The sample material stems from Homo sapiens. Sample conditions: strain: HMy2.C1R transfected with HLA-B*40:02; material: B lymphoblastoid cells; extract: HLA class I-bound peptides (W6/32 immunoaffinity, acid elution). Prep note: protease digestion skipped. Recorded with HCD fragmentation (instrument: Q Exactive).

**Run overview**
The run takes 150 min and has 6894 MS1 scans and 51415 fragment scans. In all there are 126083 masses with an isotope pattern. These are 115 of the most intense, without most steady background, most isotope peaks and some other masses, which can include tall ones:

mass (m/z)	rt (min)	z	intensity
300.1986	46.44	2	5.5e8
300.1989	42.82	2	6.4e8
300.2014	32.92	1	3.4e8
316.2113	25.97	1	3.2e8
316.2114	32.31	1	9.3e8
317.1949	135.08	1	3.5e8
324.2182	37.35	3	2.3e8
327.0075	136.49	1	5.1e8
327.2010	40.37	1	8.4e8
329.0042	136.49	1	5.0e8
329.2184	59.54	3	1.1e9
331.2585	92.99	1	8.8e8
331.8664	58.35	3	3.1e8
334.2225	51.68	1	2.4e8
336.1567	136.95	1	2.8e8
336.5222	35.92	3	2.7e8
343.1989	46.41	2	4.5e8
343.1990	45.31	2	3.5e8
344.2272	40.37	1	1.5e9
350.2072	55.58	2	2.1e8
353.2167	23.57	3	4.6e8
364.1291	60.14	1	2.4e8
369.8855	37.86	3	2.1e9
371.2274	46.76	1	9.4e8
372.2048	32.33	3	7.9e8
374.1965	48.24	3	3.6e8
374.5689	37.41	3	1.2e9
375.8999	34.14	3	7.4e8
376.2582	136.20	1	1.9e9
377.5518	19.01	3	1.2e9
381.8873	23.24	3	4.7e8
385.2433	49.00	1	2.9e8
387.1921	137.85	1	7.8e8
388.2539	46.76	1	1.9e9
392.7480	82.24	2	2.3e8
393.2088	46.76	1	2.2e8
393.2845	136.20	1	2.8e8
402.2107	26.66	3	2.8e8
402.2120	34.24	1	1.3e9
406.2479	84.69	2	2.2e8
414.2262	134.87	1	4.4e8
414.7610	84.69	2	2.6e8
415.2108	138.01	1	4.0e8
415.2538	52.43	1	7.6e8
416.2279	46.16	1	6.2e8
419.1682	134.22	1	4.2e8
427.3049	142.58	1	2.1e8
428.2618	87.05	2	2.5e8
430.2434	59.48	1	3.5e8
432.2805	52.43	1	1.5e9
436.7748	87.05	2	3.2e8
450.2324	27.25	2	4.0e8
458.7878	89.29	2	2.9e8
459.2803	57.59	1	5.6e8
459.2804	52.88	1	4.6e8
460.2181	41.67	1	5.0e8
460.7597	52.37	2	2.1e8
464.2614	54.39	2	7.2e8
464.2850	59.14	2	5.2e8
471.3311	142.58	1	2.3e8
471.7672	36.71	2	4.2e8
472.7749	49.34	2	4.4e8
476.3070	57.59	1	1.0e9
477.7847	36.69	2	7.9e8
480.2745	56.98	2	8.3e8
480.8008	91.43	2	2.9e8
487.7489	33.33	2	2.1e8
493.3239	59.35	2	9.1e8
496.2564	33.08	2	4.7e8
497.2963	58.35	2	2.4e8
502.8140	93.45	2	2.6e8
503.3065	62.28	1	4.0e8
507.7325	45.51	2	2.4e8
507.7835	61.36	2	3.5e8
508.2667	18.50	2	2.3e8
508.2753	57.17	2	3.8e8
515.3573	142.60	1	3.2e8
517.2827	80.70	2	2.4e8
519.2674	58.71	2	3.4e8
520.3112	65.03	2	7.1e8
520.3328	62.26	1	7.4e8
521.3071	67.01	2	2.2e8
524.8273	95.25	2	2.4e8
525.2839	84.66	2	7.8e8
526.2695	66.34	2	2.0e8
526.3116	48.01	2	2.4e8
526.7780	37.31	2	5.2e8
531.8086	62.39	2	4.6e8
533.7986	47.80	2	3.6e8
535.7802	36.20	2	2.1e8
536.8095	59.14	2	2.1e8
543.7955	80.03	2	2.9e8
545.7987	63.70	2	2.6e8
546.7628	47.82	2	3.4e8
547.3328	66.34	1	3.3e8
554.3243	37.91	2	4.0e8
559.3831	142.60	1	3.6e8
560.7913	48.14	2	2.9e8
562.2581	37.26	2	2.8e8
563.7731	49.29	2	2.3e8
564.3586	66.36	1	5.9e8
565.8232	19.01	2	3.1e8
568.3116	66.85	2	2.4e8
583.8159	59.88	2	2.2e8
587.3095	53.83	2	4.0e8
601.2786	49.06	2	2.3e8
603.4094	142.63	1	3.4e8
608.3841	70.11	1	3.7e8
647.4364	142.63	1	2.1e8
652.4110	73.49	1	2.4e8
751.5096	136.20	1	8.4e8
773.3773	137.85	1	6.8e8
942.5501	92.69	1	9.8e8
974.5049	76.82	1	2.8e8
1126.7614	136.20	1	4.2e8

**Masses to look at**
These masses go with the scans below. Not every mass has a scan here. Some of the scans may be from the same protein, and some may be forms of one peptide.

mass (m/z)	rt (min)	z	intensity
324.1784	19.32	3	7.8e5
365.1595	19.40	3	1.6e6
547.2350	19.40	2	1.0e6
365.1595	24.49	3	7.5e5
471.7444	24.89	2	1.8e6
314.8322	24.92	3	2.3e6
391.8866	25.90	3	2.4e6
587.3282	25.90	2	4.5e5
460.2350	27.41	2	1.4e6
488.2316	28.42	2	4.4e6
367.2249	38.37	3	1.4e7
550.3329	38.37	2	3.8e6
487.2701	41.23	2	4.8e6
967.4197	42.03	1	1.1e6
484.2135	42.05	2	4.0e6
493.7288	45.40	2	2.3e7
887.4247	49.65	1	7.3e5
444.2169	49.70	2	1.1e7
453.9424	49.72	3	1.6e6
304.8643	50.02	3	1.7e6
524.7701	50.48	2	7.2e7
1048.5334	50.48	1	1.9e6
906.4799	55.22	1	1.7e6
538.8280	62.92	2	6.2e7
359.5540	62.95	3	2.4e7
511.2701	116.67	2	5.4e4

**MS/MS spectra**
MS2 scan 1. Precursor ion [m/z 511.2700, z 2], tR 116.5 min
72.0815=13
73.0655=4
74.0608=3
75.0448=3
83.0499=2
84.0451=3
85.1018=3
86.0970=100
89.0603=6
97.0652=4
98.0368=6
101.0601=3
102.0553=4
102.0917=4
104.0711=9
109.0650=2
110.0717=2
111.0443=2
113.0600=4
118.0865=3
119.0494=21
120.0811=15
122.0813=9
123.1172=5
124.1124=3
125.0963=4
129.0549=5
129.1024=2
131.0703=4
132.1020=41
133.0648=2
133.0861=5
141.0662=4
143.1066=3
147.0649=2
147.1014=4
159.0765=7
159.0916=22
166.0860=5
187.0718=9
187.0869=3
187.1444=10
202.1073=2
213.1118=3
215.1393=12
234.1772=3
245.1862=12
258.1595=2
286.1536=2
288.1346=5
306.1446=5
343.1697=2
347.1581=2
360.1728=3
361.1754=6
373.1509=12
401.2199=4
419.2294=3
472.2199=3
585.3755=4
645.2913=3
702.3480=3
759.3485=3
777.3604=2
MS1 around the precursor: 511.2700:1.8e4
Peak annotations:
- y1 +L, 132.1020
- y2 +L, 245.1862
- b2 +GE, 187.0718
- b3 +W, 373.1509
- b4 +V, 472.2199
- b7 +GFT, 777.3604
- b7-H2O, 759.3485
- a2, 159.0765
- int(TL-CO), 187.1444
- int(TL), 215.1393
- int(WV-CO), 258.1595
- int(WV), 286.1536
- int(GFT-H2O), 288.1346
- int(GFT), 306.1446
- int(GFTL), 419.2294
- Imm-V, 72.0815
- Imm-T, 74.0608
- Imm-E-H2O, 84.0451
- Imm-L/I, 86.0970
- Imm-E, 102.0553
- Imm-F, 120.0811
- Imm-W, 159.0916
Proposed sequence: GEWVGFTLL
Conf.: fairly confident
Not ruled out: none
Protein: Peroxisomal leader peptide-processing protease (TYSND1, Q2T9J0)

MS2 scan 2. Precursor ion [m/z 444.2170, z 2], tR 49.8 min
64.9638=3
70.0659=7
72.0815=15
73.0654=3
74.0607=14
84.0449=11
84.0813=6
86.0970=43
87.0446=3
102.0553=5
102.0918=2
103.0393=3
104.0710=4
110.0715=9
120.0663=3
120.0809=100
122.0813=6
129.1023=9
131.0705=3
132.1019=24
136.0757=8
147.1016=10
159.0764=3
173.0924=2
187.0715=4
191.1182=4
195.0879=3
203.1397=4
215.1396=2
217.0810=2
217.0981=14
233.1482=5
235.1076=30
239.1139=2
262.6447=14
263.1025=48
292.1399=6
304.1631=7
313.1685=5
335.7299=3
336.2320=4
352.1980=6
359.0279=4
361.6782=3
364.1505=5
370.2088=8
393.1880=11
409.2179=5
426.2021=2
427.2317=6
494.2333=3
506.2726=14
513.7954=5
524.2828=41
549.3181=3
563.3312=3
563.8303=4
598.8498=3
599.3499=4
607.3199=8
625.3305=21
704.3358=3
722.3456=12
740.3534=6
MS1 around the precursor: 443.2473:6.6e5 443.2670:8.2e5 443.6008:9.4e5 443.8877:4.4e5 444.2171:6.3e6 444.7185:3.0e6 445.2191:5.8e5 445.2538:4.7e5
Peak annotations:
- y1 +L, 132.1019
- y2 +T, 233.1482
- y3 +H, 370.2088
- y4 +G, 427.2317
- y5 +P, 524.2828
- y5²⁺, 262.6447
- y6 +T, 625.3305
- y6²⁺, 313.1685
- y7 +D, 740.3534
- b2 +FD, 263.1025
- b3 +T, 364.1505
- y2-H2O, 215.1396
- y3-H2O, 352.1980
- y4-H2O, 409.2179
- y5-H2O, 506.2726
- y6-H2O, 607.3199
- y6-H2O²⁺, 304.1631
- y7-H2O, 722.3456
- y7-H2O²⁺, 361.6782
- a2, 235.1076
- int(GH), 195.0879
- int(DT), 217.0810
- int(HT), 239.1139
- int(PGH), 292.1399
- int(TPGH), 393.1880
- Imm-P, 70.0659
- Imm-T, 74.0607
- Imm-L/I, 86.0970
- Imm-H, 110.0715
- Imm-F, 120.0809
Proposed sequence: FDTPGHTL
Conf.: confident
Not ruled out: none
Protein: Beta-hexosaminidase subunit alpha (HEXA, P06865) (or a close relative)

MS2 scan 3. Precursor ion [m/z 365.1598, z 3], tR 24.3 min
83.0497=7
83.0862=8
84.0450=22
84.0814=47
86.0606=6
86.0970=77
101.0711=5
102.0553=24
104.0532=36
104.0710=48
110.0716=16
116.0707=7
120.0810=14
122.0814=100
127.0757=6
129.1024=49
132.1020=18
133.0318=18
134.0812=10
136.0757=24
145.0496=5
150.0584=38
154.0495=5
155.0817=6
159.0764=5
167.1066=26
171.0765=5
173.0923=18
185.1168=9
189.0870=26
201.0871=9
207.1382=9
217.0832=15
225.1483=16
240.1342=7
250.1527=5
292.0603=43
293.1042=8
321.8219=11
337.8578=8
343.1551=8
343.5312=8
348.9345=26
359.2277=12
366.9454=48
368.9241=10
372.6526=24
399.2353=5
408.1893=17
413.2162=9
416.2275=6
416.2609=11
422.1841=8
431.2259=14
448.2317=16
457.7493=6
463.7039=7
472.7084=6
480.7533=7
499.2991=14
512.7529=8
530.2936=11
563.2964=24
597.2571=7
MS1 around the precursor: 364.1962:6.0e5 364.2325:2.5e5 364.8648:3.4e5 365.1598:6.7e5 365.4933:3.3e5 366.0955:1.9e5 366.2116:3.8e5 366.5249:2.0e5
Peak annotations:
- y1 +M, 150.0584
- b2 +SE, 217.0832
- b3²⁺ +K, 173.0923
- b5 +DH, 597.2571
- b6²⁺ +M[Oxidation], 372.6526
- b7²⁺ +V, 422.1841
- b8²⁺ +T, 472.7084
- b8-H2O²⁺, 463.7039
- a2, 189.0870
- Imm-E-H2O, 84.0450
- Imm-K-NH3, 84.0814
- Imm-E, 102.0553
- Imm-M, 104.0532
- Imm-H, 110.0716
Proposed sequence: SEKDHM[Oxidation]VTM
Conf.: confident
Not ruled out: none
Protein: H/ACA ribonucleoprotein complex subunit DKC1 (DKC1, O60832)

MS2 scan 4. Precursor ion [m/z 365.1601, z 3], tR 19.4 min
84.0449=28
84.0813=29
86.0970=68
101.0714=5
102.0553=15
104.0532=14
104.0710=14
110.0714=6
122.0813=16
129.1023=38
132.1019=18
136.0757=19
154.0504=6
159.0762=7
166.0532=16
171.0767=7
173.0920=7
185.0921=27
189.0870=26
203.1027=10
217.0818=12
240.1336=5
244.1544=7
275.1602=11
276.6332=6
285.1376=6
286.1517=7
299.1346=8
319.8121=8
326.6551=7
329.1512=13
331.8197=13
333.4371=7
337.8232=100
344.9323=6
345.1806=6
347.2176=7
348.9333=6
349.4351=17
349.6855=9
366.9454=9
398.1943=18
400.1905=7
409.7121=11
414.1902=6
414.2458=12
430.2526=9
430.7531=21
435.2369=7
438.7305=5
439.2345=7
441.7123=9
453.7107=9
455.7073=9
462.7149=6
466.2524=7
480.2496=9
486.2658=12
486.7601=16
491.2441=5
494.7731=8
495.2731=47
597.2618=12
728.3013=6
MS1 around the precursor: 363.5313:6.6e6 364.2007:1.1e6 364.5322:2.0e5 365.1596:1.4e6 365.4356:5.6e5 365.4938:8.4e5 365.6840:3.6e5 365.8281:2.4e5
Same precursor as scan 3, but 5 min earlier. A modification may sit on another residue here, which would move the fragments between the two sites. The peaks in common include scan 3's b2, b3²⁺ and b5.
Peak annotations:
- y1 +M[Oxidation], 166.0532
- b2 +SE, 217.0818
- b3 +K, 345.1806
- b3²⁺, 173.0920
- b5 +DH, 597.2618
- b5²⁺, 299.1346
- b6 +M, 728.3013
- b7²⁺ +V, 414.1902
- y2-CH4SO, 203.1027
- b8-H2O²⁺, 455.7073
- a2, 189.0870
- Imm-E-H2O, 84.0449
- Imm-K-NH3, 84.0813
- Imm-E, 102.0553
- Imm-M, 104.0532
- Imm-H, 110.0714
Proposed sequence: SEKDHMVTM[Oxidation]
Conf.: fairly confident
Not ruled out: none
Protein: H/ACA ribonucleoprotein complex subunit DKC1 (DKC1, O60832)

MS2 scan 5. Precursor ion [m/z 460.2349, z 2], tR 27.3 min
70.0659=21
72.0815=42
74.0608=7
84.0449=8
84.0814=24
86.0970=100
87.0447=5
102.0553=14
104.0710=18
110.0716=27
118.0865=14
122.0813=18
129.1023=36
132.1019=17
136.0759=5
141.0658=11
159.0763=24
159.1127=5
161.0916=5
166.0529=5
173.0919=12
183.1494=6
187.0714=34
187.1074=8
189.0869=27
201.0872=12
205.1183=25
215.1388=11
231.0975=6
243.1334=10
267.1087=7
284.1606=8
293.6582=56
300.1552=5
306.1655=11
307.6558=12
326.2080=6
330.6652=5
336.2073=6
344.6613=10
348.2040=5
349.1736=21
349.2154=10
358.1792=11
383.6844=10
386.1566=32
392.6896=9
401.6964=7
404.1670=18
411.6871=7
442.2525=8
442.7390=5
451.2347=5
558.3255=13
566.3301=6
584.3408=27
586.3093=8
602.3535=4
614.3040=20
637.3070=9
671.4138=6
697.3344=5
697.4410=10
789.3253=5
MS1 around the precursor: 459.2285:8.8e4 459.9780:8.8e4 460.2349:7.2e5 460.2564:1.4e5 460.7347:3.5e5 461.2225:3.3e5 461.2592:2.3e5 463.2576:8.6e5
Peak annotations:
- y1 +V, 118.0865
- y2 +S, 205.1183
- y3 +T, 306.1655
- b2 +HE, 267.1087
- b3 +H, 404.1670
- b5 +PI, 614.3040
- b5²⁺, 307.6558
- b6²⁺ +T, 358.1792
- b7²⁺ +S, 401.6964
- y2-H2O, 187.1074
- b3-H2O, 386.1566
- b6-H2O, 697.3344
- b6-H2O²⁺, 349.1736
- b7-H2O²⁺, 392.6896
- a5, 586.3093
- prec-H2O²⁺, 451.2347
- int(TS-CO), 161.0916
- int(TS), 189.0869
- int(IT), 215.1388
- int(HPI), 348.2040
- Imm-P, 70.0659
- Imm-V, 72.0815
- Imm-T, 74.0608
- Imm-E-H2O, 84.0449
- Imm-L/I, 86.0970
- Imm-E, 102.0553
- Imm-H, 110.0716
Proposed sequence: HEHPITSV
Conf.: confident
Not ruled out: none
Protein: Intraflagellar transport protein 80 homolog (IFT80, Q9P2H3)

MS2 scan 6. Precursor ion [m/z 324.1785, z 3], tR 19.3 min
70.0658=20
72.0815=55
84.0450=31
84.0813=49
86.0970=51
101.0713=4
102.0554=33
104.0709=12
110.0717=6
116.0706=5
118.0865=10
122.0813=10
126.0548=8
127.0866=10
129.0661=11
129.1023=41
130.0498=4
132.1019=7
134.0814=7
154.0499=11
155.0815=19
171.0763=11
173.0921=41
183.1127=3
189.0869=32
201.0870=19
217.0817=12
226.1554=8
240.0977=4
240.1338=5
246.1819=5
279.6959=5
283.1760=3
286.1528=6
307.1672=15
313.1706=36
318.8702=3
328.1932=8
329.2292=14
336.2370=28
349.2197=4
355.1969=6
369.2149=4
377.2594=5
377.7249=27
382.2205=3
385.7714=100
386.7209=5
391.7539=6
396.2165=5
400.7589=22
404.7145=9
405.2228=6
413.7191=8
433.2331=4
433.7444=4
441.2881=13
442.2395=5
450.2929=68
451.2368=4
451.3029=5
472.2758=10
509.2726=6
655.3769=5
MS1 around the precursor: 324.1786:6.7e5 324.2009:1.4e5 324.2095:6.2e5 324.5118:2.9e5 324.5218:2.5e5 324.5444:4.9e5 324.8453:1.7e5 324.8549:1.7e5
Peak annotations:
- y1 +V, 118.0865
- y2 +K, 246.1819
- y4 +PE, 472.2758
- y6²⁺ +PK, 349.2197
- y7²⁺ +G, 377.7249
- y8²⁺ +E, 442.2395
- b2 +SE, 217.0817
- y7-NH3²⁺, 369.2149
- a2, 189.0869
- Imm-P, 70.0658
- Imm-V, 72.0815
- Imm-E-H2O, 84.0450
- Imm-K-NH3, 84.0813
- Imm-E, 102.0554
Proposed sequence: SEGPKPEKV
Conf.: confident
Not ruled out: none
Protein: Protein PRRC2C (PRRC2C, Q9Y520)

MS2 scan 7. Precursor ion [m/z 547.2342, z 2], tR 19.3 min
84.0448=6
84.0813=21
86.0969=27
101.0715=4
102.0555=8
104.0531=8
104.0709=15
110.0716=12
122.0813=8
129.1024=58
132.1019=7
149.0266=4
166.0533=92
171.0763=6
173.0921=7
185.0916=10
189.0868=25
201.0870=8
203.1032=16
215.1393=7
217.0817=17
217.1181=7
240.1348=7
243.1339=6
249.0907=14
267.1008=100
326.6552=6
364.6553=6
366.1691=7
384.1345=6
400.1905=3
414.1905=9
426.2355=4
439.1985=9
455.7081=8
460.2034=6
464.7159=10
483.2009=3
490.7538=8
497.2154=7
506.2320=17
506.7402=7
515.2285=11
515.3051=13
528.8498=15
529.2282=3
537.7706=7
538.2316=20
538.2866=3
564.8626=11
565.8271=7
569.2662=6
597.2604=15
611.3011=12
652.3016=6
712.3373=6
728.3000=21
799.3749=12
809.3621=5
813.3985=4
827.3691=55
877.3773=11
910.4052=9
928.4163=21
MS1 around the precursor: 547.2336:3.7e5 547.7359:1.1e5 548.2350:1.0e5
The same neutral mass as scan 4, in a different charge state and at about the same time. Shared peaks include scan 4's b2, b5, b6, b7²⁺ and y1.
Peak annotations:
- y1 +M[Oxidation], 166.0533
- y2 +T, 267.1008
- y3 +V, 366.1691
- y4 +M, 497.2154
- y7 +KDH, 877.3773
- y7²⁺, 439.1985
- b2 +SE, 217.0817
- b4 +KD, 460.2034
- b5 +H, 597.2604
- b6 +M, 728.3000
- b6²⁺, 364.6553
- b7 +V, 827.3691
- b7²⁺, 414.1905
- b8 +T, 928.4163
- b8²⁺, 464.7159
- y2-CH4SO, 203.1032
- y2-H2O, 249.0907
- b7-H2O, 809.3621
- b8-H2O, 910.4052
- b8-H2O²⁺, 455.7081
- a2, 189.0868
- a5, 569.2662
- a7, 799.3749
- prec-H2O²⁺, 538.2316
- int(DHM), 384.1345
- int(DHMV), 483.2009
- Imm-E-H2O, 84.0448
- Imm-K-NH3, 84.0813
- Imm-E, 102.0555
- Imm-M, 104.0531
- Imm-H, 110.0716
Proposed sequence: SEKDHMVTM[Oxidation]
Conf.: confident
Not ruled out: none
Protein: H/ACA ribonucleoprotein complex subunit DKC1 (DKC1, O60832)

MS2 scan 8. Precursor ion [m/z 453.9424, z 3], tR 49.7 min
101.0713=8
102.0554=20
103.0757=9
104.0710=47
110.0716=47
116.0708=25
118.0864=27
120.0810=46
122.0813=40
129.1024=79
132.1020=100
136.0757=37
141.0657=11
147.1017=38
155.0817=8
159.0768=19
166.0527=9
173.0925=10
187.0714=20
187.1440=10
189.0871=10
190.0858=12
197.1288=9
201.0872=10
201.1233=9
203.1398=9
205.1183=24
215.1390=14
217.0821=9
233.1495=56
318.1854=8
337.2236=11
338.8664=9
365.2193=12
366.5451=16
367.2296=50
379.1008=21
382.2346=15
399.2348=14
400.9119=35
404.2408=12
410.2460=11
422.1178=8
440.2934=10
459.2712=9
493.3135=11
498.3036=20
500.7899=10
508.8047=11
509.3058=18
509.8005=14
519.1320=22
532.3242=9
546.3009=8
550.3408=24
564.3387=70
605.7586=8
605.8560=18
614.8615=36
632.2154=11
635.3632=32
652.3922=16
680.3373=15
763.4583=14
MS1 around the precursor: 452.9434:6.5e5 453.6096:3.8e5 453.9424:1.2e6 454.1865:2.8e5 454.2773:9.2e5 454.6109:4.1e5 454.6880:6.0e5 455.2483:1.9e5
Peak annotations:
- y1 +L, 132.1020
- y2 +T, 233.1495
- b3 +REI, 399.2348
- b4 +V, 498.3036
- b5 +H, 635.3632
- b5²⁺, 318.1854
- b6 +K, 763.4583
- b6²⁺, 382.2346
- b8²⁺ +PG, 459.2712
- b10²⁺ +PI, 564.3387
- b11²⁺ +T, 614.8615
- y2-H2O, 215.1390
- b11-H2O²⁺, 605.8560
- int(PGPI), 365.2193
- Imm-E, 102.0554
- Imm-H, 110.0716
Proposed sequence: REIVHKPGPITL
Conf.: confident
Not ruled out: none
Protein: Segment polarity protein dishevelled homolog DVL-3 (DVL3, Q92997)

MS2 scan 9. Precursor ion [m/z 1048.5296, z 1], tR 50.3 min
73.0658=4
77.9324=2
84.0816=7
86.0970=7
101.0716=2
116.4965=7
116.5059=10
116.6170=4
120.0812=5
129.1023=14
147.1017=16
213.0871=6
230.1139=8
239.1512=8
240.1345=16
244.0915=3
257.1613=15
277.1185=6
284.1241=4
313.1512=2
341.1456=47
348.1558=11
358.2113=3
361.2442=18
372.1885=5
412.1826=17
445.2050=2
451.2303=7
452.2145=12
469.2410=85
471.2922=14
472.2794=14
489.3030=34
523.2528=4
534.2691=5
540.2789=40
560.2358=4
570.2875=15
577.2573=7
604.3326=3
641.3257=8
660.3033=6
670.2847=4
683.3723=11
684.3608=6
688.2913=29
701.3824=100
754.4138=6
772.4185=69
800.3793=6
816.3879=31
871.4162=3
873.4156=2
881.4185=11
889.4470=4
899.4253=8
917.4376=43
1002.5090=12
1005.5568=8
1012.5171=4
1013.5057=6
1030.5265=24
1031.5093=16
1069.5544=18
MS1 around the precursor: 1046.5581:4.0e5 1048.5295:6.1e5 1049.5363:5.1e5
Peak annotations:
- y3 +KTL, 361.2442
- y4 +Q, 489.3030
- y5 +D, 604.3326
- y6 +P, 701.3824
- y7 +A, 772.4185
- b2 +FE, 277.1185
- b3 +A, 348.1558
- b4 +P, 445.2050
- b5 +D, 560.2358
- b6 +Q, 688.2913
- b7 +K, 816.3879
- b8 +T, 917.4376
- y4-H2O, 471.2922
- y4-NH3, 472.2794
- y6-H2O, 683.3723
- y6-NH3, 684.3608
- y7-H2O, 754.4138
- b6-H2O, 670.2847
- b8-H2O, 899.4253
- a6, 660.3033
- a8, 889.4470
- prec-H2O, 1030.5265
- prec-NH3, 1031.5093
- int(PD), 213.0871
- int(DQ), 244.0915
- int(QK), 257.1613
- int(APD), 284.1241
- int(PDQ), 341.1456
- int(QKT), 358.2113
- int(DQK), 372.1885
- int(APDQ), 412.1826
- int(PDQK), 469.2410
- int(PDQKT), 570.2875
- Imm-K-NH3, 84.0816
- Imm-L/I, 86.0970
- Imm-Q, 101.0716
- Imm-F, 120.0812
Proposed sequence: FEAPDQKTL
Conf.: confident
Not ruled out: none
Protein: Protein PRRC2C (PRRC2C, Q9Y520)

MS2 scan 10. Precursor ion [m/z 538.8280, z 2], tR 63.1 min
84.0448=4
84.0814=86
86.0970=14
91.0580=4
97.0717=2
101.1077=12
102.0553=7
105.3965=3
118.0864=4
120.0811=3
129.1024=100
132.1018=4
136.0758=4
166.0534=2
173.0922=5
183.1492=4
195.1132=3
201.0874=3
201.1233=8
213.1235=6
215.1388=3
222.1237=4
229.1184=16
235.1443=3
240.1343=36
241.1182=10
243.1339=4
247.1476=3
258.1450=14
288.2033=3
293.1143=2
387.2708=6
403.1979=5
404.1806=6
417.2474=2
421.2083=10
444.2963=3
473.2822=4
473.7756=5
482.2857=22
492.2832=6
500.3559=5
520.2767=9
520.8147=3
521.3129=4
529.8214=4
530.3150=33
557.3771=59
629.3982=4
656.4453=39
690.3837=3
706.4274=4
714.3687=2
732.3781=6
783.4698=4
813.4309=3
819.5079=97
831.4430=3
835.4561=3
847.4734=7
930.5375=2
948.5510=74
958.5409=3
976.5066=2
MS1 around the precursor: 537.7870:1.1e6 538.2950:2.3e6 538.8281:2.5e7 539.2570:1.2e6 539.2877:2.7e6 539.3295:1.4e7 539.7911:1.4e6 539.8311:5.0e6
Peak annotations:
- y1 +L, 132.1018
- y2 +R, 288.2033
- y3 +V, 387.2708
- y4 +I, 500.3559
- y5 +G, 557.3771
- y6 +V, 656.4453
- y7 +Y, 819.5079
- y8 +E, 948.5510
- b2 +KE, 258.1450
- b3 +Y, 421.2083
- b4 +V, 520.2767
- b6 +GI, 690.3837
- b8²⁺ +VR, 473.2822
- y8-H2O, 930.5375
- b2-H2O, 240.1343
- b2-NH3, 241.1182
- b3-H2O, 403.1979
- b3-NH3, 404.1806
- a1, 101.1077
- a4, 492.2832
- prec-H2O²⁺, 529.8214
- prec-NH3²⁺, 530.3150
- int(EY), 293.1143
- Imm-E-H2O, 84.0448
- Imm-K-NH3, 84.0814
- Imm-L/I, 86.0970
- Imm-E, 102.0553
- Imm-Y, 136.0758
Proposed sequence: KEYVGIVRL
Conf.: confident
Not ruled out: none
Protein: H/ACA ribonucleoprotein complex subunit DKC1 (DKC1, O60832)

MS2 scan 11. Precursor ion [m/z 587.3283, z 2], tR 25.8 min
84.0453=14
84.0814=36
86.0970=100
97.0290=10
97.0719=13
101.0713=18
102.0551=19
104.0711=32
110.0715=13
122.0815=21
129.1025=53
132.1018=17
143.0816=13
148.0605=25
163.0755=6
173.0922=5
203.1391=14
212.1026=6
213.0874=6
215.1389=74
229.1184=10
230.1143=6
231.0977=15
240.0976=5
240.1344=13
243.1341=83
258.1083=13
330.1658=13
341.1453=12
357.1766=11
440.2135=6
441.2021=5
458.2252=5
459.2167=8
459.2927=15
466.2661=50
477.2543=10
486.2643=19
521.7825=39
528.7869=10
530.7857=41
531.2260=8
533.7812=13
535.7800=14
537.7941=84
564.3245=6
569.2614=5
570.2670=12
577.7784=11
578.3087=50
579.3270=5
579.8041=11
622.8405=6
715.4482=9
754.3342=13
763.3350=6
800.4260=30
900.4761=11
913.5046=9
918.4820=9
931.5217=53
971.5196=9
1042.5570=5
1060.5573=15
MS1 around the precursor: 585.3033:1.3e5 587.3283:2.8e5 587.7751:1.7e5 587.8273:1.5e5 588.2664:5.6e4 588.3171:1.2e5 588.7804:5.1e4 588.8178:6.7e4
Peak annotations:
- y1 +L, 132.1018
- y2 +A, 203.1391
- y5 +GKA, 459.2927
- y7 +QK, 715.4482
- y9 +SE, 931.5217
- y9²⁺, 466.2661
- y10 +E, 1060.5573
- y10²⁺, 530.7857
- b2 +IE, 243.1341
- b3 +S, 330.1658
- b4 +E, 459.2167
- b8, 900.4761
- b9 +A, 971.5196
- b9²⁺, 486.2643
- b10 +A, 1042.5570
- b10²⁺, 521.7825
- y9-H2O, 913.5046
- b4-H2O, 441.2021
- b5-H2O, 569.2614
- b9-H2O²⁺, 477.2543
- a2, 215.1389
- int(AA), 143.0816
- int(EQ-CO), 230.1143
- int(EQ-H2O), 240.0976
- int(EQ), 258.1083
- Imm-E-H2O, 84.0453
- Imm-K-NH3, 84.0814
- Imm-L/I, 86.0970
- Imm-Q, 101.0713
- Imm-E, 102.0551
Proposed sequence: IESEQKGKAAL
Conf.: confident
Not ruled out: none
Protein: Cytospin-A (SPECC1L, Q69YQ0)

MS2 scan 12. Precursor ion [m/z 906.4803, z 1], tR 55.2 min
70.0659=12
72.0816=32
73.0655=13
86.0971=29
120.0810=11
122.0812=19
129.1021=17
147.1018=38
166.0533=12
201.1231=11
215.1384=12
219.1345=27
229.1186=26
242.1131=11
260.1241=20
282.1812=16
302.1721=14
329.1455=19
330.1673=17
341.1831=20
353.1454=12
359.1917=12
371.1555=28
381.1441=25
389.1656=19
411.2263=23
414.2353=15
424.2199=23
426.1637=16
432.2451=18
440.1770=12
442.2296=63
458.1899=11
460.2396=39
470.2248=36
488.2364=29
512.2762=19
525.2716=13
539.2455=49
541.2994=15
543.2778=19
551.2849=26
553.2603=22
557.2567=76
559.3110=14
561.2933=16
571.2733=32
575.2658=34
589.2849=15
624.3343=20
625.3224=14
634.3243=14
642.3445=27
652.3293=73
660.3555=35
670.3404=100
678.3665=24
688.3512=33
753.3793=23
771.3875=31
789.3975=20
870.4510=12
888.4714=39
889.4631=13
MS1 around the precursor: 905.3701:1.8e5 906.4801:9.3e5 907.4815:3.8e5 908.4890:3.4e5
Peak annotations:
- y2 +TV, 219.1345
- y7, 678.3665
- b2 +VE, 229.1186
- b3 +T, 330.1673
- b5 +GT, 488.2364
- b6 +S, 575.2658
- b7 +I, 688.3512
- b8 +T, 789.3975
- y6-H2O, 559.3110
- y7-H2O, 660.3555
- b5-H2O, 470.2248
- b6-H2O, 557.2567
- b7-H2O, 670.3404
- b8-H2O, 771.3875
- a2, 201.1231
- a3, 302.1721
- a5, 460.2396
- prec-H2O, 888.4714
- int(IT), 215.1384
- int(TGT-H2O), 242.1131
- int(TGT), 260.1241
- int(GTSI), 359.1917
- int(ETGT), 389.1656
- Imm-V, 72.0816
- Imm-L/I, 86.0971
Proposed sequence: VETGTSITV
Conf.: confident
Not ruled out: none
Protein: Putative divalent cation/proton antiporter TMEM165 (TMEM165, Q9HC07)

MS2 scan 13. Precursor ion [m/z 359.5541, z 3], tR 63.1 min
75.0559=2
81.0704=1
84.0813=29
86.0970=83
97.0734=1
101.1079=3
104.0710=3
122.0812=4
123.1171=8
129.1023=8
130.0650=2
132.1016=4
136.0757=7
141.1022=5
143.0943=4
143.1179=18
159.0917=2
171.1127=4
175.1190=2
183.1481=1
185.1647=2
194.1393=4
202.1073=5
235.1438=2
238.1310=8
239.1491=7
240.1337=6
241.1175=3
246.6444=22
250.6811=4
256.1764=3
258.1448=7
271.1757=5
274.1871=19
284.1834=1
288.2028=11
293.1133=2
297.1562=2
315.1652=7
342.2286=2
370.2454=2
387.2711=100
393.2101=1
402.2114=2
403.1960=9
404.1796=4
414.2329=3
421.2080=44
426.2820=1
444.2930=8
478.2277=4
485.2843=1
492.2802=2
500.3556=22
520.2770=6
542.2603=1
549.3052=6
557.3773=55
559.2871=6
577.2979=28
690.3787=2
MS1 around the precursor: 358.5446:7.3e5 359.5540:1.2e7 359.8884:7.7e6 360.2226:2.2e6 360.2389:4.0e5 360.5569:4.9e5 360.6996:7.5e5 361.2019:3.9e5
Same neutral mass as scan 10, at another charge and at about the same time. The peaks in common include that scan's b3, b4, b6, y1, y2, y3, y4 and y5.
Peak annotations:
- y1 +L, 132.1016
- y2 +R, 288.2028
- y3 +V, 387.2711
- y3²⁺, 194.1393
- y4 +I, 500.3556
- y4²⁺, 250.6811
- y5 +G, 557.3773
- b2 +KE, 258.1448
- b3 +Y, 421.2080
- b4 +V, 520.2770
- b5 +G, 577.2979
- b6 +I, 690.3787
- y2-NH3, 271.1757
- y3-NH3, 370.2454
- b2-H2O, 240.1337
- b2-NH3, 241.1175
- b3-H2O, 403.1960
- b3-NH3, 404.1796
- b5-H2O, 559.2871
- a1, 101.1079
- a3, 393.2101
- a4, 492.2802
- a5, 549.3052
- int(GI-CO), 143.1179
- int(GI), 171.1127
- int(VR), 256.1764
- int(EY), 293.1133
- int(GIVR), 426.2820
- Imm-K-NH3, 84.0813
- Imm-L/I, 86.0970
- Imm-Y, 136.0757
Proposed sequence: KEYVGIVRL
Conf.: confident
Not ruled out: none
Protein: H/ACA ribonucleoprotein complex subunit DKC1 (DKC1, O60832)

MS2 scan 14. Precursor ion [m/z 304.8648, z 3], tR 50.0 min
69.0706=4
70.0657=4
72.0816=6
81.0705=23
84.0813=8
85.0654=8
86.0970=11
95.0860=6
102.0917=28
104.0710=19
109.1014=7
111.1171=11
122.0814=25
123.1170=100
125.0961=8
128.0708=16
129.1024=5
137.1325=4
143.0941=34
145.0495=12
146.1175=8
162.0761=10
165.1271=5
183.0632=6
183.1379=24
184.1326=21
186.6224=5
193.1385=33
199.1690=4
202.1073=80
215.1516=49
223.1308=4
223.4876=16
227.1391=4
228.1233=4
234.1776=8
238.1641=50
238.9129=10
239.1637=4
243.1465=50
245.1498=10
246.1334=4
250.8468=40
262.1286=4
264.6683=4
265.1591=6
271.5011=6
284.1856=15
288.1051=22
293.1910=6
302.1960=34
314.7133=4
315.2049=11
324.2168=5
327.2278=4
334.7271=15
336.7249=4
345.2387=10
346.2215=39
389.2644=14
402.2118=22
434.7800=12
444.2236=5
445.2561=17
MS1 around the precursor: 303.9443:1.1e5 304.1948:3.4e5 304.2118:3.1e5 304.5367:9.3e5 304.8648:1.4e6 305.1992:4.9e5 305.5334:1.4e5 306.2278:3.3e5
Peak annotations: -
Proposed sequence: unassigned

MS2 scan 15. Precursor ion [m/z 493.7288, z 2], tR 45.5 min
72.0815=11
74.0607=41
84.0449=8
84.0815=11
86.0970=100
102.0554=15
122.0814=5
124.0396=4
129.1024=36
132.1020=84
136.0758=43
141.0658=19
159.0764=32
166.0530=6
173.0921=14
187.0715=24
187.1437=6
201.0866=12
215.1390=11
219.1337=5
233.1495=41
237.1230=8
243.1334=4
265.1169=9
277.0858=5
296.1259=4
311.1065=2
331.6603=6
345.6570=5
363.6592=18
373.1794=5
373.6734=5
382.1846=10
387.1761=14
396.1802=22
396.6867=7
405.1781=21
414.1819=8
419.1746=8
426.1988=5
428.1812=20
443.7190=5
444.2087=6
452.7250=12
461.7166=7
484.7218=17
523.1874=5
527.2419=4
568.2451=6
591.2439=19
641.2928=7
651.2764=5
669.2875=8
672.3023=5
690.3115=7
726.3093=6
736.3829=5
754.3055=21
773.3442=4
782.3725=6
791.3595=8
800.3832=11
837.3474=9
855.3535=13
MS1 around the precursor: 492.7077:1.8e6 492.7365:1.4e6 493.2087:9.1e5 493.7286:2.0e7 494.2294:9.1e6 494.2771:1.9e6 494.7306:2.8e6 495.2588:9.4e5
Peak annotations:
- y1 +L, 132.1020
- y2 +T, 233.1495
- y6, 800.3832
- b2 +GE, 187.0715
- b4 +KE, 444.2087
- b5 +M[Oxidation], 591.2439
- b5²⁺, 296.1259
- b6 +Y, 754.3055
- b7 +T, 855.3535
- b7²⁺, 428.1812
- y2-H2O, 215.1390
- y6-CH4SO, 736.3829
- y6-H2O, 782.3725
- b4-H2O, 426.1988
- b5-CH4SO, 527.2419
- b6-CH4SO, 690.3115
- b7-CH4SO, 791.3595
- b7-H2O, 837.3474
- b7-H2O²⁺, 419.1746
- a2, 159.0764
- a6, 726.3093
- prec-H2O²⁺, 484.7218
- int(YT-CO), 237.1230
- int(YT), 265.1169
- int(EM[Oxidation]), 277.0858
- int(M[Oxidation]Y), 311.1065
- int(KEM[Oxidation]), 405.1781
- int(KEM[Oxidation]Y), 568.2451
- Imm-T, 74.0607
- Imm-E-H2O, 84.0449
- Imm-K-NH3, 84.0815
- Imm-L/I, 86.0970
- Imm-E, 102.0554
- Imm-Y, 136.0758
Proposed sequence: GEKEM[Oxidation]YTL
Conf.: confident
Not ruled out: none
Protein: Actin-related protein 2/3 complex subunit 3 (ARPC3, O15145)

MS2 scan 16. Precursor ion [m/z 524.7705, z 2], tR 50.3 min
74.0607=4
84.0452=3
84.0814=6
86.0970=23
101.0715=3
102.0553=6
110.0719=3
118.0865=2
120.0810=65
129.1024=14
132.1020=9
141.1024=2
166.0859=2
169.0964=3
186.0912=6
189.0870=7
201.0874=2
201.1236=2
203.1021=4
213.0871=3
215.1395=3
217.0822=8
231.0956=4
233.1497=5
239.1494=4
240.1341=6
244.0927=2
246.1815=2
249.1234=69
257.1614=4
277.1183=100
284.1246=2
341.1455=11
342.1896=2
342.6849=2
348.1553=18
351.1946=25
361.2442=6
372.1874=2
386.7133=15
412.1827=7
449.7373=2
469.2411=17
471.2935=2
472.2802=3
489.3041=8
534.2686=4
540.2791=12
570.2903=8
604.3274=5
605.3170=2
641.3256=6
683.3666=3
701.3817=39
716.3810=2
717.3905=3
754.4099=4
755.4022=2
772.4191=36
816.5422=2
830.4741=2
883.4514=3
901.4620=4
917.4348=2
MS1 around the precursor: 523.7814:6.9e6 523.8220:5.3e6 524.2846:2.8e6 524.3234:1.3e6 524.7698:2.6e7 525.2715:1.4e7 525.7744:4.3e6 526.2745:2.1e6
Same neutral mass as scan 9, in a different charge state and at about the same time. The peaks in common include that scan's b2, b3, b8, y3, y4, y5, y6 and y7.
Peak annotations:
- y1 +L, 132.1020
- y2 +T, 233.1497
- y3 +K, 361.2442
- y4 +Q, 489.3041
- y5 +D, 604.3274
- y6 +P, 701.3817
- y6²⁺, 351.1946
- y7 +A, 772.4191
- y7²⁺, 386.7133
- y8 +E, 901.4620
- b2 +FE, 277.1183
- b3 +A, 348.1553
- b8, 917.4348
- y2-H2O, 215.1395
- y4-H2O, 471.2935
- y4-NH3, 472.2802
- y6-H2O, 683.3666
- y6-H2O²⁺, 342.1896
- y6-NH3²⁺, 342.6849
- y7-H2O, 754.4099
- y8-H2O, 883.4514
- a2, 249.1234
- int(AP-CO), 141.1024
- int(AP), 169.0964
- int(EA), 201.0874
- int(PD), 213.0871
- int(DQ), 244.0927
- int(QK), 257.1614
- int(APD), 284.1246
- int(PDQ), 341.1455
- int(DQK), 372.1874
- int(APDQ), 412.1827
- int(PDQK), 469.2411
- int(PDQKT), 570.2903
- Imm-T, 74.0607
- Imm-E-H2O, 84.0452
- Imm-K-NH3, 84.0814
- Imm-L/I, 86.0970
- Imm-Q, 101.0715
- Imm-E, 102.0553
- Imm-F, 120.0810
Proposed sequence: FEAPDQKTL
Conf.: confident
Not ruled out: none
Protein: Protein PRRC2C (PRRC2C, Q9Y520)

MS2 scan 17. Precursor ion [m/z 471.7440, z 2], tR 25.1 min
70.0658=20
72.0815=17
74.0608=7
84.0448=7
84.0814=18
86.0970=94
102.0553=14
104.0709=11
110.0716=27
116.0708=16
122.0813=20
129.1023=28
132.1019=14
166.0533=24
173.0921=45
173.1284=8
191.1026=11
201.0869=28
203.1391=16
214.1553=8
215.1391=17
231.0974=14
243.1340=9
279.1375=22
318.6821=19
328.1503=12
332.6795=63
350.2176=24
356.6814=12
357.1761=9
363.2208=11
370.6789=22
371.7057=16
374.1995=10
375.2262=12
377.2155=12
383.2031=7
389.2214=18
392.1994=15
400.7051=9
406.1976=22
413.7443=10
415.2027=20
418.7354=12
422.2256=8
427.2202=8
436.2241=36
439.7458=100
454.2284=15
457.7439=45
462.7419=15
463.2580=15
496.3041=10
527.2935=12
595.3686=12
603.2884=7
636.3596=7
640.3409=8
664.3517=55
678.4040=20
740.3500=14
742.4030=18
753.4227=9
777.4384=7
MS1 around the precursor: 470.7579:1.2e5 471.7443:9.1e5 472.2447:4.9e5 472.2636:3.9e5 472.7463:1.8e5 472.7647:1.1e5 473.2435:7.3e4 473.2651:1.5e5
Peak annotations:
- y1 +L, 132.1019
- y2 +A, 203.1391
- y4 +RH, 496.3041
- y5 +V, 595.3686
- y6 +M[Oxidation], 742.4030
- y6²⁺, 371.7057
- y7²⁺ +E, 436.2241
- b2 +AE, 201.0869
- b5 +M[Oxidation]VR, 603.2884
- b6 +H, 740.3500
- b6²⁺, 370.6789
- b7²⁺ +A, 406.1976
- y6-CH4SO, 678.4040
- y7-H2O²⁺, 427.2202
- a2, 173.0921
- prec-CH4SO²⁺, 439.7458
- prec-H2O²⁺, 462.7419
- Imm-V, 72.0815
- Imm-E-H2O, 84.0448
- Imm-L/I, 86.0970
- Imm-E, 102.0553
- Imm-H, 110.0716
Proposed sequence: AEM[Oxidation]VRHAL
Conf.: confident
Not ruled out: none
Protein: V-type proton ATPase subunit F (ATP6V1F, Q16864)

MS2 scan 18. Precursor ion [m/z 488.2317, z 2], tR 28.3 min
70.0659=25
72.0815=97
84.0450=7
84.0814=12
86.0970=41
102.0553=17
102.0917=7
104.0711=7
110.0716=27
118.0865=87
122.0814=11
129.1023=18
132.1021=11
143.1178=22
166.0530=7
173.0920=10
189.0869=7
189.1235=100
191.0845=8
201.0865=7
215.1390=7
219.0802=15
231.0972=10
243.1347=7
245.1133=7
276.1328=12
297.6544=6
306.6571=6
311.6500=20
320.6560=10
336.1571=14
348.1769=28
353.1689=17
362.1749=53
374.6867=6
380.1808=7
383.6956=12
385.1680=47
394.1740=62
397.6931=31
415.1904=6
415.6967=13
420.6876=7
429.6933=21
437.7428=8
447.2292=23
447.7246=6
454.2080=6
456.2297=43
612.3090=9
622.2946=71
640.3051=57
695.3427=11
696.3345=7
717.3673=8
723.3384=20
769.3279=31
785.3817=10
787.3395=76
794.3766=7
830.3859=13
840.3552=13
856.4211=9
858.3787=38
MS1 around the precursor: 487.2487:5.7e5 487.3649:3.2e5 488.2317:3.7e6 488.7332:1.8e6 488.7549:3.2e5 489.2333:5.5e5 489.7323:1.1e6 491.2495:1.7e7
Peak annotations:
- y1 +V, 118.0865
- y2 +A, 189.1235
- y3 +M[Oxidation], 336.1571
- y7, 717.3673
- b3 +EER, 415.1904
- b6 +GPA, 640.3051
- b6²⁺, 320.6560
- b7 +M[Oxidation], 787.3395
- b7²⁺, 394.1740
- b8 +A, 858.3787
- b8²⁺, 429.6933
- b4-H2O, 454.2080
- b5-H2O²⁺, 276.1328
- b6-H2O, 622.2946
- b6-H2O²⁺, 311.6500
- b7-CH4SO, 723.3384
- b7-H2O, 769.3279
- b7-H2O²⁺, 385.1680
- b8-CH4SO, 794.3766
- b8-H2O²⁺, 420.6876
- a1, 102.0553
- a2, 231.0972
- a6, 612.3090
- a8, 830.3859
- prec-CH4SO²⁺, 456.2297
- int(AM[Oxidation]-CO), 191.0845
- int(AM[Oxidation]), 219.0802
- Imm-P, 70.0659
- Imm-V, 72.0815
- Imm-E-H2O, 84.0450
Proposed sequence: EERGPAM[Oxidation]AV
Conf.: confident
Not ruled out: none
Protein: Peroxisomal leader peptide-processing protease (TYSND1, Q2T9J0)

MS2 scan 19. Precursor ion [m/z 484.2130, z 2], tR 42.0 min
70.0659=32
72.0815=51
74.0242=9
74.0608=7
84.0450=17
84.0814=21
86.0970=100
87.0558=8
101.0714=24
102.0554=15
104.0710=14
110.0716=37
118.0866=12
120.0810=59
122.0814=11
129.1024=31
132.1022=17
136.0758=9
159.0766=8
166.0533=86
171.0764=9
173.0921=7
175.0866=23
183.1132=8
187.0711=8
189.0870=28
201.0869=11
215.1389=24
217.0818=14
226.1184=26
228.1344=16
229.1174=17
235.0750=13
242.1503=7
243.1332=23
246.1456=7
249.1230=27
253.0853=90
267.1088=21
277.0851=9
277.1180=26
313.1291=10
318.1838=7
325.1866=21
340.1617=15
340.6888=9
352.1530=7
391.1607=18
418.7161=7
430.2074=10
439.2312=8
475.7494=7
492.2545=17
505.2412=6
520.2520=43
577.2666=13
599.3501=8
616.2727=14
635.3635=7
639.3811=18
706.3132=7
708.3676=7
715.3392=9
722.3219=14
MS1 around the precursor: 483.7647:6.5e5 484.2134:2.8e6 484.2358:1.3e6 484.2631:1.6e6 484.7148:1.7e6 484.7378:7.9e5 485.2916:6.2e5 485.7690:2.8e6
Peak annotations:
- y1 +M[Oxidation], 166.0533
- y2 +S, 253.0853
- y3 +V, 352.1530
- y5 +PQ, 577.2666
- b2 +FE, 277.1180
- b3 +N, 391.1607
- b5 +PQ, 616.2727
- b6 +V, 715.3392
- y2-CH4SO, 189.0870
- y2-H2O, 235.0750
- a2, 249.1230
- int(PQV), 325.1866
- int(NPQ), 340.1617
- int(NPQV), 439.2312
- Imm-P, 70.0659
- Imm-V, 72.0815
- Imm-E-H2O, 84.0450
- Imm-N, 87.0558
- Imm-Q, 101.0714
- Imm-E, 102.0554
- Imm-F, 120.0810
Proposed sequence: FENPQVSM[Oxidation]
Conf.: confident
Not ruled out: none
Protein: Armadillo repeat-containing protein 8 (ARMC8, Q8IUR7)

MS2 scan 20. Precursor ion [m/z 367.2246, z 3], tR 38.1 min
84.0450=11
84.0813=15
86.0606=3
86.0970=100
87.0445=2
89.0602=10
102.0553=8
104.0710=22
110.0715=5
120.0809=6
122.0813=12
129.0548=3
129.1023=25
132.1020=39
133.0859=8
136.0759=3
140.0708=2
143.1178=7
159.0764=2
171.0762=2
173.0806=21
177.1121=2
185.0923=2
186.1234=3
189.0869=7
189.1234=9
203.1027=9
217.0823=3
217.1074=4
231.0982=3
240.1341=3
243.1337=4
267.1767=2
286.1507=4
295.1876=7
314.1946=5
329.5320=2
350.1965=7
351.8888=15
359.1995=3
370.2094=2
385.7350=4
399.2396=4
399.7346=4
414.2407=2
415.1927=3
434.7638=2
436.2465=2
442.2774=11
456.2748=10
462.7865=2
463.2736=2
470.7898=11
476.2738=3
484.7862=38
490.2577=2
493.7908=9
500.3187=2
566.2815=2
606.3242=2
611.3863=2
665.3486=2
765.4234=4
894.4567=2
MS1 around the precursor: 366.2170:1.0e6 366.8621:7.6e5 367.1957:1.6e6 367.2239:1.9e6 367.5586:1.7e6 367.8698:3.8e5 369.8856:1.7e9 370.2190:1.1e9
Peak annotations:
- y1 +L, 132.1020
- y2 +G, 189.1234
- b2 +RE, 286.1507
- b3 +E, 415.1927
- b5²⁺ +KR, 350.1965
- b6²⁺ +V, 399.7346
- b7²⁺ +L, 456.2748
- b8²⁺ +G, 484.7862
- y8-H2O²⁺, 463.2736
- b8-NH3²⁺, 476.2738
- Imm-E-H2O, 84.0450
- Imm-K-NH3, 84.0813
- Imm-L/I, 86.0970
- Imm-E, 102.0553
Proposed sequence: REEKRVLGL
Conf.: confident
Not ruled out: none
Protein: Small nuclear ribonucleoprotein-associated proteins B and B' (SNRPB, P14678) (or a close relative)

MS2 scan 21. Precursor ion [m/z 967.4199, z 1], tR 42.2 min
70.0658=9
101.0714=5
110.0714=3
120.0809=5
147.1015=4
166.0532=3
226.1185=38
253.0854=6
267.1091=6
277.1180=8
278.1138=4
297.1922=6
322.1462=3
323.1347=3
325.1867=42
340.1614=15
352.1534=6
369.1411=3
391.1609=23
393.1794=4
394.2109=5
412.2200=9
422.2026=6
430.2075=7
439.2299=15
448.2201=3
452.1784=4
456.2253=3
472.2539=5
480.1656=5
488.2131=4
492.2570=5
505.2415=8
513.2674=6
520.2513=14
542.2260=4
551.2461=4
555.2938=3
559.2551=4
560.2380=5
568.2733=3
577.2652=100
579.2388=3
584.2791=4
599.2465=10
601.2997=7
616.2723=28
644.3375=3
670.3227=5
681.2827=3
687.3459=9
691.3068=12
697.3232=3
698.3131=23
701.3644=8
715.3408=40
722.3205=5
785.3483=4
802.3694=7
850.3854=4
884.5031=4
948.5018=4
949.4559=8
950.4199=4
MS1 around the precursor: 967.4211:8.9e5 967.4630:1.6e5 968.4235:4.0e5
Same neutral mass as scan 19, at another charge and at about the same time. Shared peaks include that scan's b2, b3, b5, b6, y1, y2, y3 and y5.
Peak annotations:
- y1 +M[Oxidation], 166.0532
- y2 +S, 253.0854
- y3 +V, 352.1534
- y5 +PQ, 577.2652
- y6 +N, 691.3068
- b2 +FE, 277.1180
- b3 +N, 391.1609
- b4 +P, 488.2131
- b5 +Q, 616.2723
- b6 +V, 715.3408
- b7 +S, 802.3694
- y5-CH4SO, 513.2674
- y5-H2O, 559.2551
- y5-NH3, 560.2380
- b5-NH3, 599.2465
- b6-H2O, 697.3232
- b6-NH3, 698.3131
- b7-NH3, 785.3483
- a6, 687.3459
- int(PQ), 226.1185
- int(PQV), 325.1867
- int(NPQ), 340.1614
- int(PQVS), 412.2200
- int(NPQV), 439.2299
- Imm-P, 70.0658
- Imm-Q, 101.0714
- Imm-F, 120.0809
Proposed sequence: FENPQVSM[Oxidation]
Conf.: confident
Not ruled out: none
Protein: Armadillo repeat-containing protein 8 (ARMC8, Q8IUR7)

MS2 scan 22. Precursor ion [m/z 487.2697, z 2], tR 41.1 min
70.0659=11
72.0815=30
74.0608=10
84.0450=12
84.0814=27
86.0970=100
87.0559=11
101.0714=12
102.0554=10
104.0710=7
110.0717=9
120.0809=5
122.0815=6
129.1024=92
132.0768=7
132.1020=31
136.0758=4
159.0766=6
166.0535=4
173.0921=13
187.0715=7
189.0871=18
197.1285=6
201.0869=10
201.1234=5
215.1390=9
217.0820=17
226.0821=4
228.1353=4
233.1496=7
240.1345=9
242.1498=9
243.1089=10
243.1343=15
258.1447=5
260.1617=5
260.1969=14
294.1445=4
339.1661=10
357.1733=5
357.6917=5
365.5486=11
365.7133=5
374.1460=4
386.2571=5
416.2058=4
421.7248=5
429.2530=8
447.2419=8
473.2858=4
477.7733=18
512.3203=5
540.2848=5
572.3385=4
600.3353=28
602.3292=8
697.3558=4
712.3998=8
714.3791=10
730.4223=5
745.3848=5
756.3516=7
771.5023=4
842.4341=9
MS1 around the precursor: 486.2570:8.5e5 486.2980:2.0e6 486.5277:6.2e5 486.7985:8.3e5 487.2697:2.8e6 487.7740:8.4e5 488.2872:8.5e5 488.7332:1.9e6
Peak annotations:
- y1 +I, 132.1020
- y2 +Q, 260.1617
- b2 +KE, 258.1447
- b4 +SA, 416.2058
- b6 +AI, 600.3353
- b7 +N, 714.3791
- b7²⁺, 357.6917
- b8 +Q, 842.4341
- b8²⁺, 421.7248
- y2-H2O, 242.1498
- y2-NH3, 243.1343
- y3-NH3, 357.1733
- b2-H2O, 240.1345
- b7-NH3, 697.3558
- a6, 572.3385
- Imm-E-H2O, 84.0450
- Imm-K-NH3, 84.0814
- Imm-L/I, 86.0970
- Imm-N, 87.0559
- Imm-Q, 101.0714
- Imm-E, 102.0554
Proposed sequence: KESAAINQI
Conf.: confident
Not ruled out: none
Protein: Lymphoid enhancer-binding factor 1 (LEF1, Q9UJU2) (or a close relative)

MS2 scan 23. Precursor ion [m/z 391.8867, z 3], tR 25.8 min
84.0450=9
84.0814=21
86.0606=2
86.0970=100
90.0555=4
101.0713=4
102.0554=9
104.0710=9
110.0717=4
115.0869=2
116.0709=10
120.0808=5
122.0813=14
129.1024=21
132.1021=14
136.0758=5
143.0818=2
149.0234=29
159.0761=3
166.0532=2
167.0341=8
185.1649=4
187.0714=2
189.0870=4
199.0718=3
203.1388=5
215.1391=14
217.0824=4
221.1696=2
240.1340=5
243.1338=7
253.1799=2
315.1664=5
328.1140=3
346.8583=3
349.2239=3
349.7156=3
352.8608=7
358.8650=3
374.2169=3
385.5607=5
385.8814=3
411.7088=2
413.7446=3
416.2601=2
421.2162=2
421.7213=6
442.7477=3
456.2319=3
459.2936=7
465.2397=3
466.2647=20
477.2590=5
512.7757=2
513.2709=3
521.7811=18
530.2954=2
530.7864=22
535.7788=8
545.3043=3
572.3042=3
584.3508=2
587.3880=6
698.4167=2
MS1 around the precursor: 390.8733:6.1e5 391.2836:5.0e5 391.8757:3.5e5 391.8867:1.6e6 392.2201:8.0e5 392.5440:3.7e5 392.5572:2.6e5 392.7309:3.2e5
Same neutral mass as scan 11, at another charge and at about the same time. Recurring here: scan 11's b2, b10²⁺, y1, y2, y5, y9²⁺ and y10²⁺.
Peak annotations:
- y1 +L, 132.1021
- y2 +A, 203.1388
- y5 +GKA, 459.2936
- y6 +K, 587.3880
- y9²⁺ +SEQ, 466.2647
- y10²⁺ +E, 530.7864
- b2 +IE, 243.1338
- b10²⁺, 521.7811
- y7-NH3, 698.4167
- y7-NH3²⁺, 349.7156
- y8-H2O²⁺, 413.7446
- b9-H2O²⁺, 477.2590
- b10-H2O²⁺, 512.7757
- b10-NH3²⁺, 513.2709
- a2, 215.1391
- prec-H2O³⁺, 385.8814
- int(AA-CO), 115.0869
- int(AA), 143.0818
- int(ES-CO), 189.0870
- int(ES-H2O), 199.0718
- int(ES), 217.0824
- Imm-E-H2O, 84.0450
- Imm-K-NH3, 84.0814
- Imm-L/I, 86.0970
- Imm-Q, 101.0713
- Imm-E, 102.0554
Proposed sequence: IESEQKGKAAL
Conf.: confident
Not ruled out: none
Protein: Cytospin-A (SPECC1L, Q69YQ0)

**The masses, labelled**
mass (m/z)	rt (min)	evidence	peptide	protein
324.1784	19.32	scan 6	SEGPKPEKV	PRRC2C
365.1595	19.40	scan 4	SEKDHMVTM[Oxidation]	DKC1
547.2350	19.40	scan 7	SEKDHMVTM[Oxidation]	DKC1
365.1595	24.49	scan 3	SEKDHM[Oxidation]VTM	DKC1
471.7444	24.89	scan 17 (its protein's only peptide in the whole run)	AEM[Oxidation]VRHAL	ATP6V1F (rests on one peptide)
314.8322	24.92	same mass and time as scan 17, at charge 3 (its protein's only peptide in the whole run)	AEM[Oxidation]VRHAL	ATP6V1F (rests on one peptide)
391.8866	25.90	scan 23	IESEQKGKAAL	SPECC1L
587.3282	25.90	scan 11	IESEQKGKAAL	SPECC1L
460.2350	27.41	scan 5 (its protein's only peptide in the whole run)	HEHPITSV	IFT80 (rests on one peptide)
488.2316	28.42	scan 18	EERGPAM[Oxidation]AV	TYSND1
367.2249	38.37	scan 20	REEKRVLGL	SNRPB (or a close relative)
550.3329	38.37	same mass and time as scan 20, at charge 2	REEKRVLGL	SNRPB (or a close relative)
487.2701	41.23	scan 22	KESAAINQI	LEF1 (or a close relative)
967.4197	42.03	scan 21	FENPQVSM[Oxidation]	ARMC8
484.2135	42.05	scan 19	FENPQVSM[Oxidation]	ARMC8
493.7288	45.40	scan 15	GEKEM[Oxidation]YTL	ARPC3
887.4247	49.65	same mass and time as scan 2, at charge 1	FDTPGHTL	HEXA (or a close relative)
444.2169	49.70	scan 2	FDTPGHTL	HEXA (or a close relative)
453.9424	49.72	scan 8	REIVHKPGPITL	DVL3
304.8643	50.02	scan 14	unknown	-
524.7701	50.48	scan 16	FEAPDQKTL	PRRC2C
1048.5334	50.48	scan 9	FEAPDQKTL	PRRC2C
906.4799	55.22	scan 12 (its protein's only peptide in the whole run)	VETGTSITV	TMEM165 (rests on one peptide)
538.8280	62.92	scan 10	KEYVGIVRL	DKC1
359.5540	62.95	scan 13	KEYVGIVRL	DKC1
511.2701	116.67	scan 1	GEWVGFTLL	TYSND1

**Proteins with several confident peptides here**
- Scans 1 and 18: 2 peptides of Peroxisomal leader peptide-processing protease (TYSND1, Q2T9J0). These scans cover residues 199-207 and 288-296 of its 566 residues.
- Scans 3, 4, 7, 10 and 13: 2 peptides of H/ACA ribonucleoprotein complex subunit DKC1 (DKC1, O60832). These scans cover residues 151-159 and 255-263 of its 514 residues.
- Scans 6, 9 and 16: 2 peptides of Protein PRRC2C (PRRC2C, Q9Y520). These scans cover residues 896-904 and 976-984 of its 2896 residues.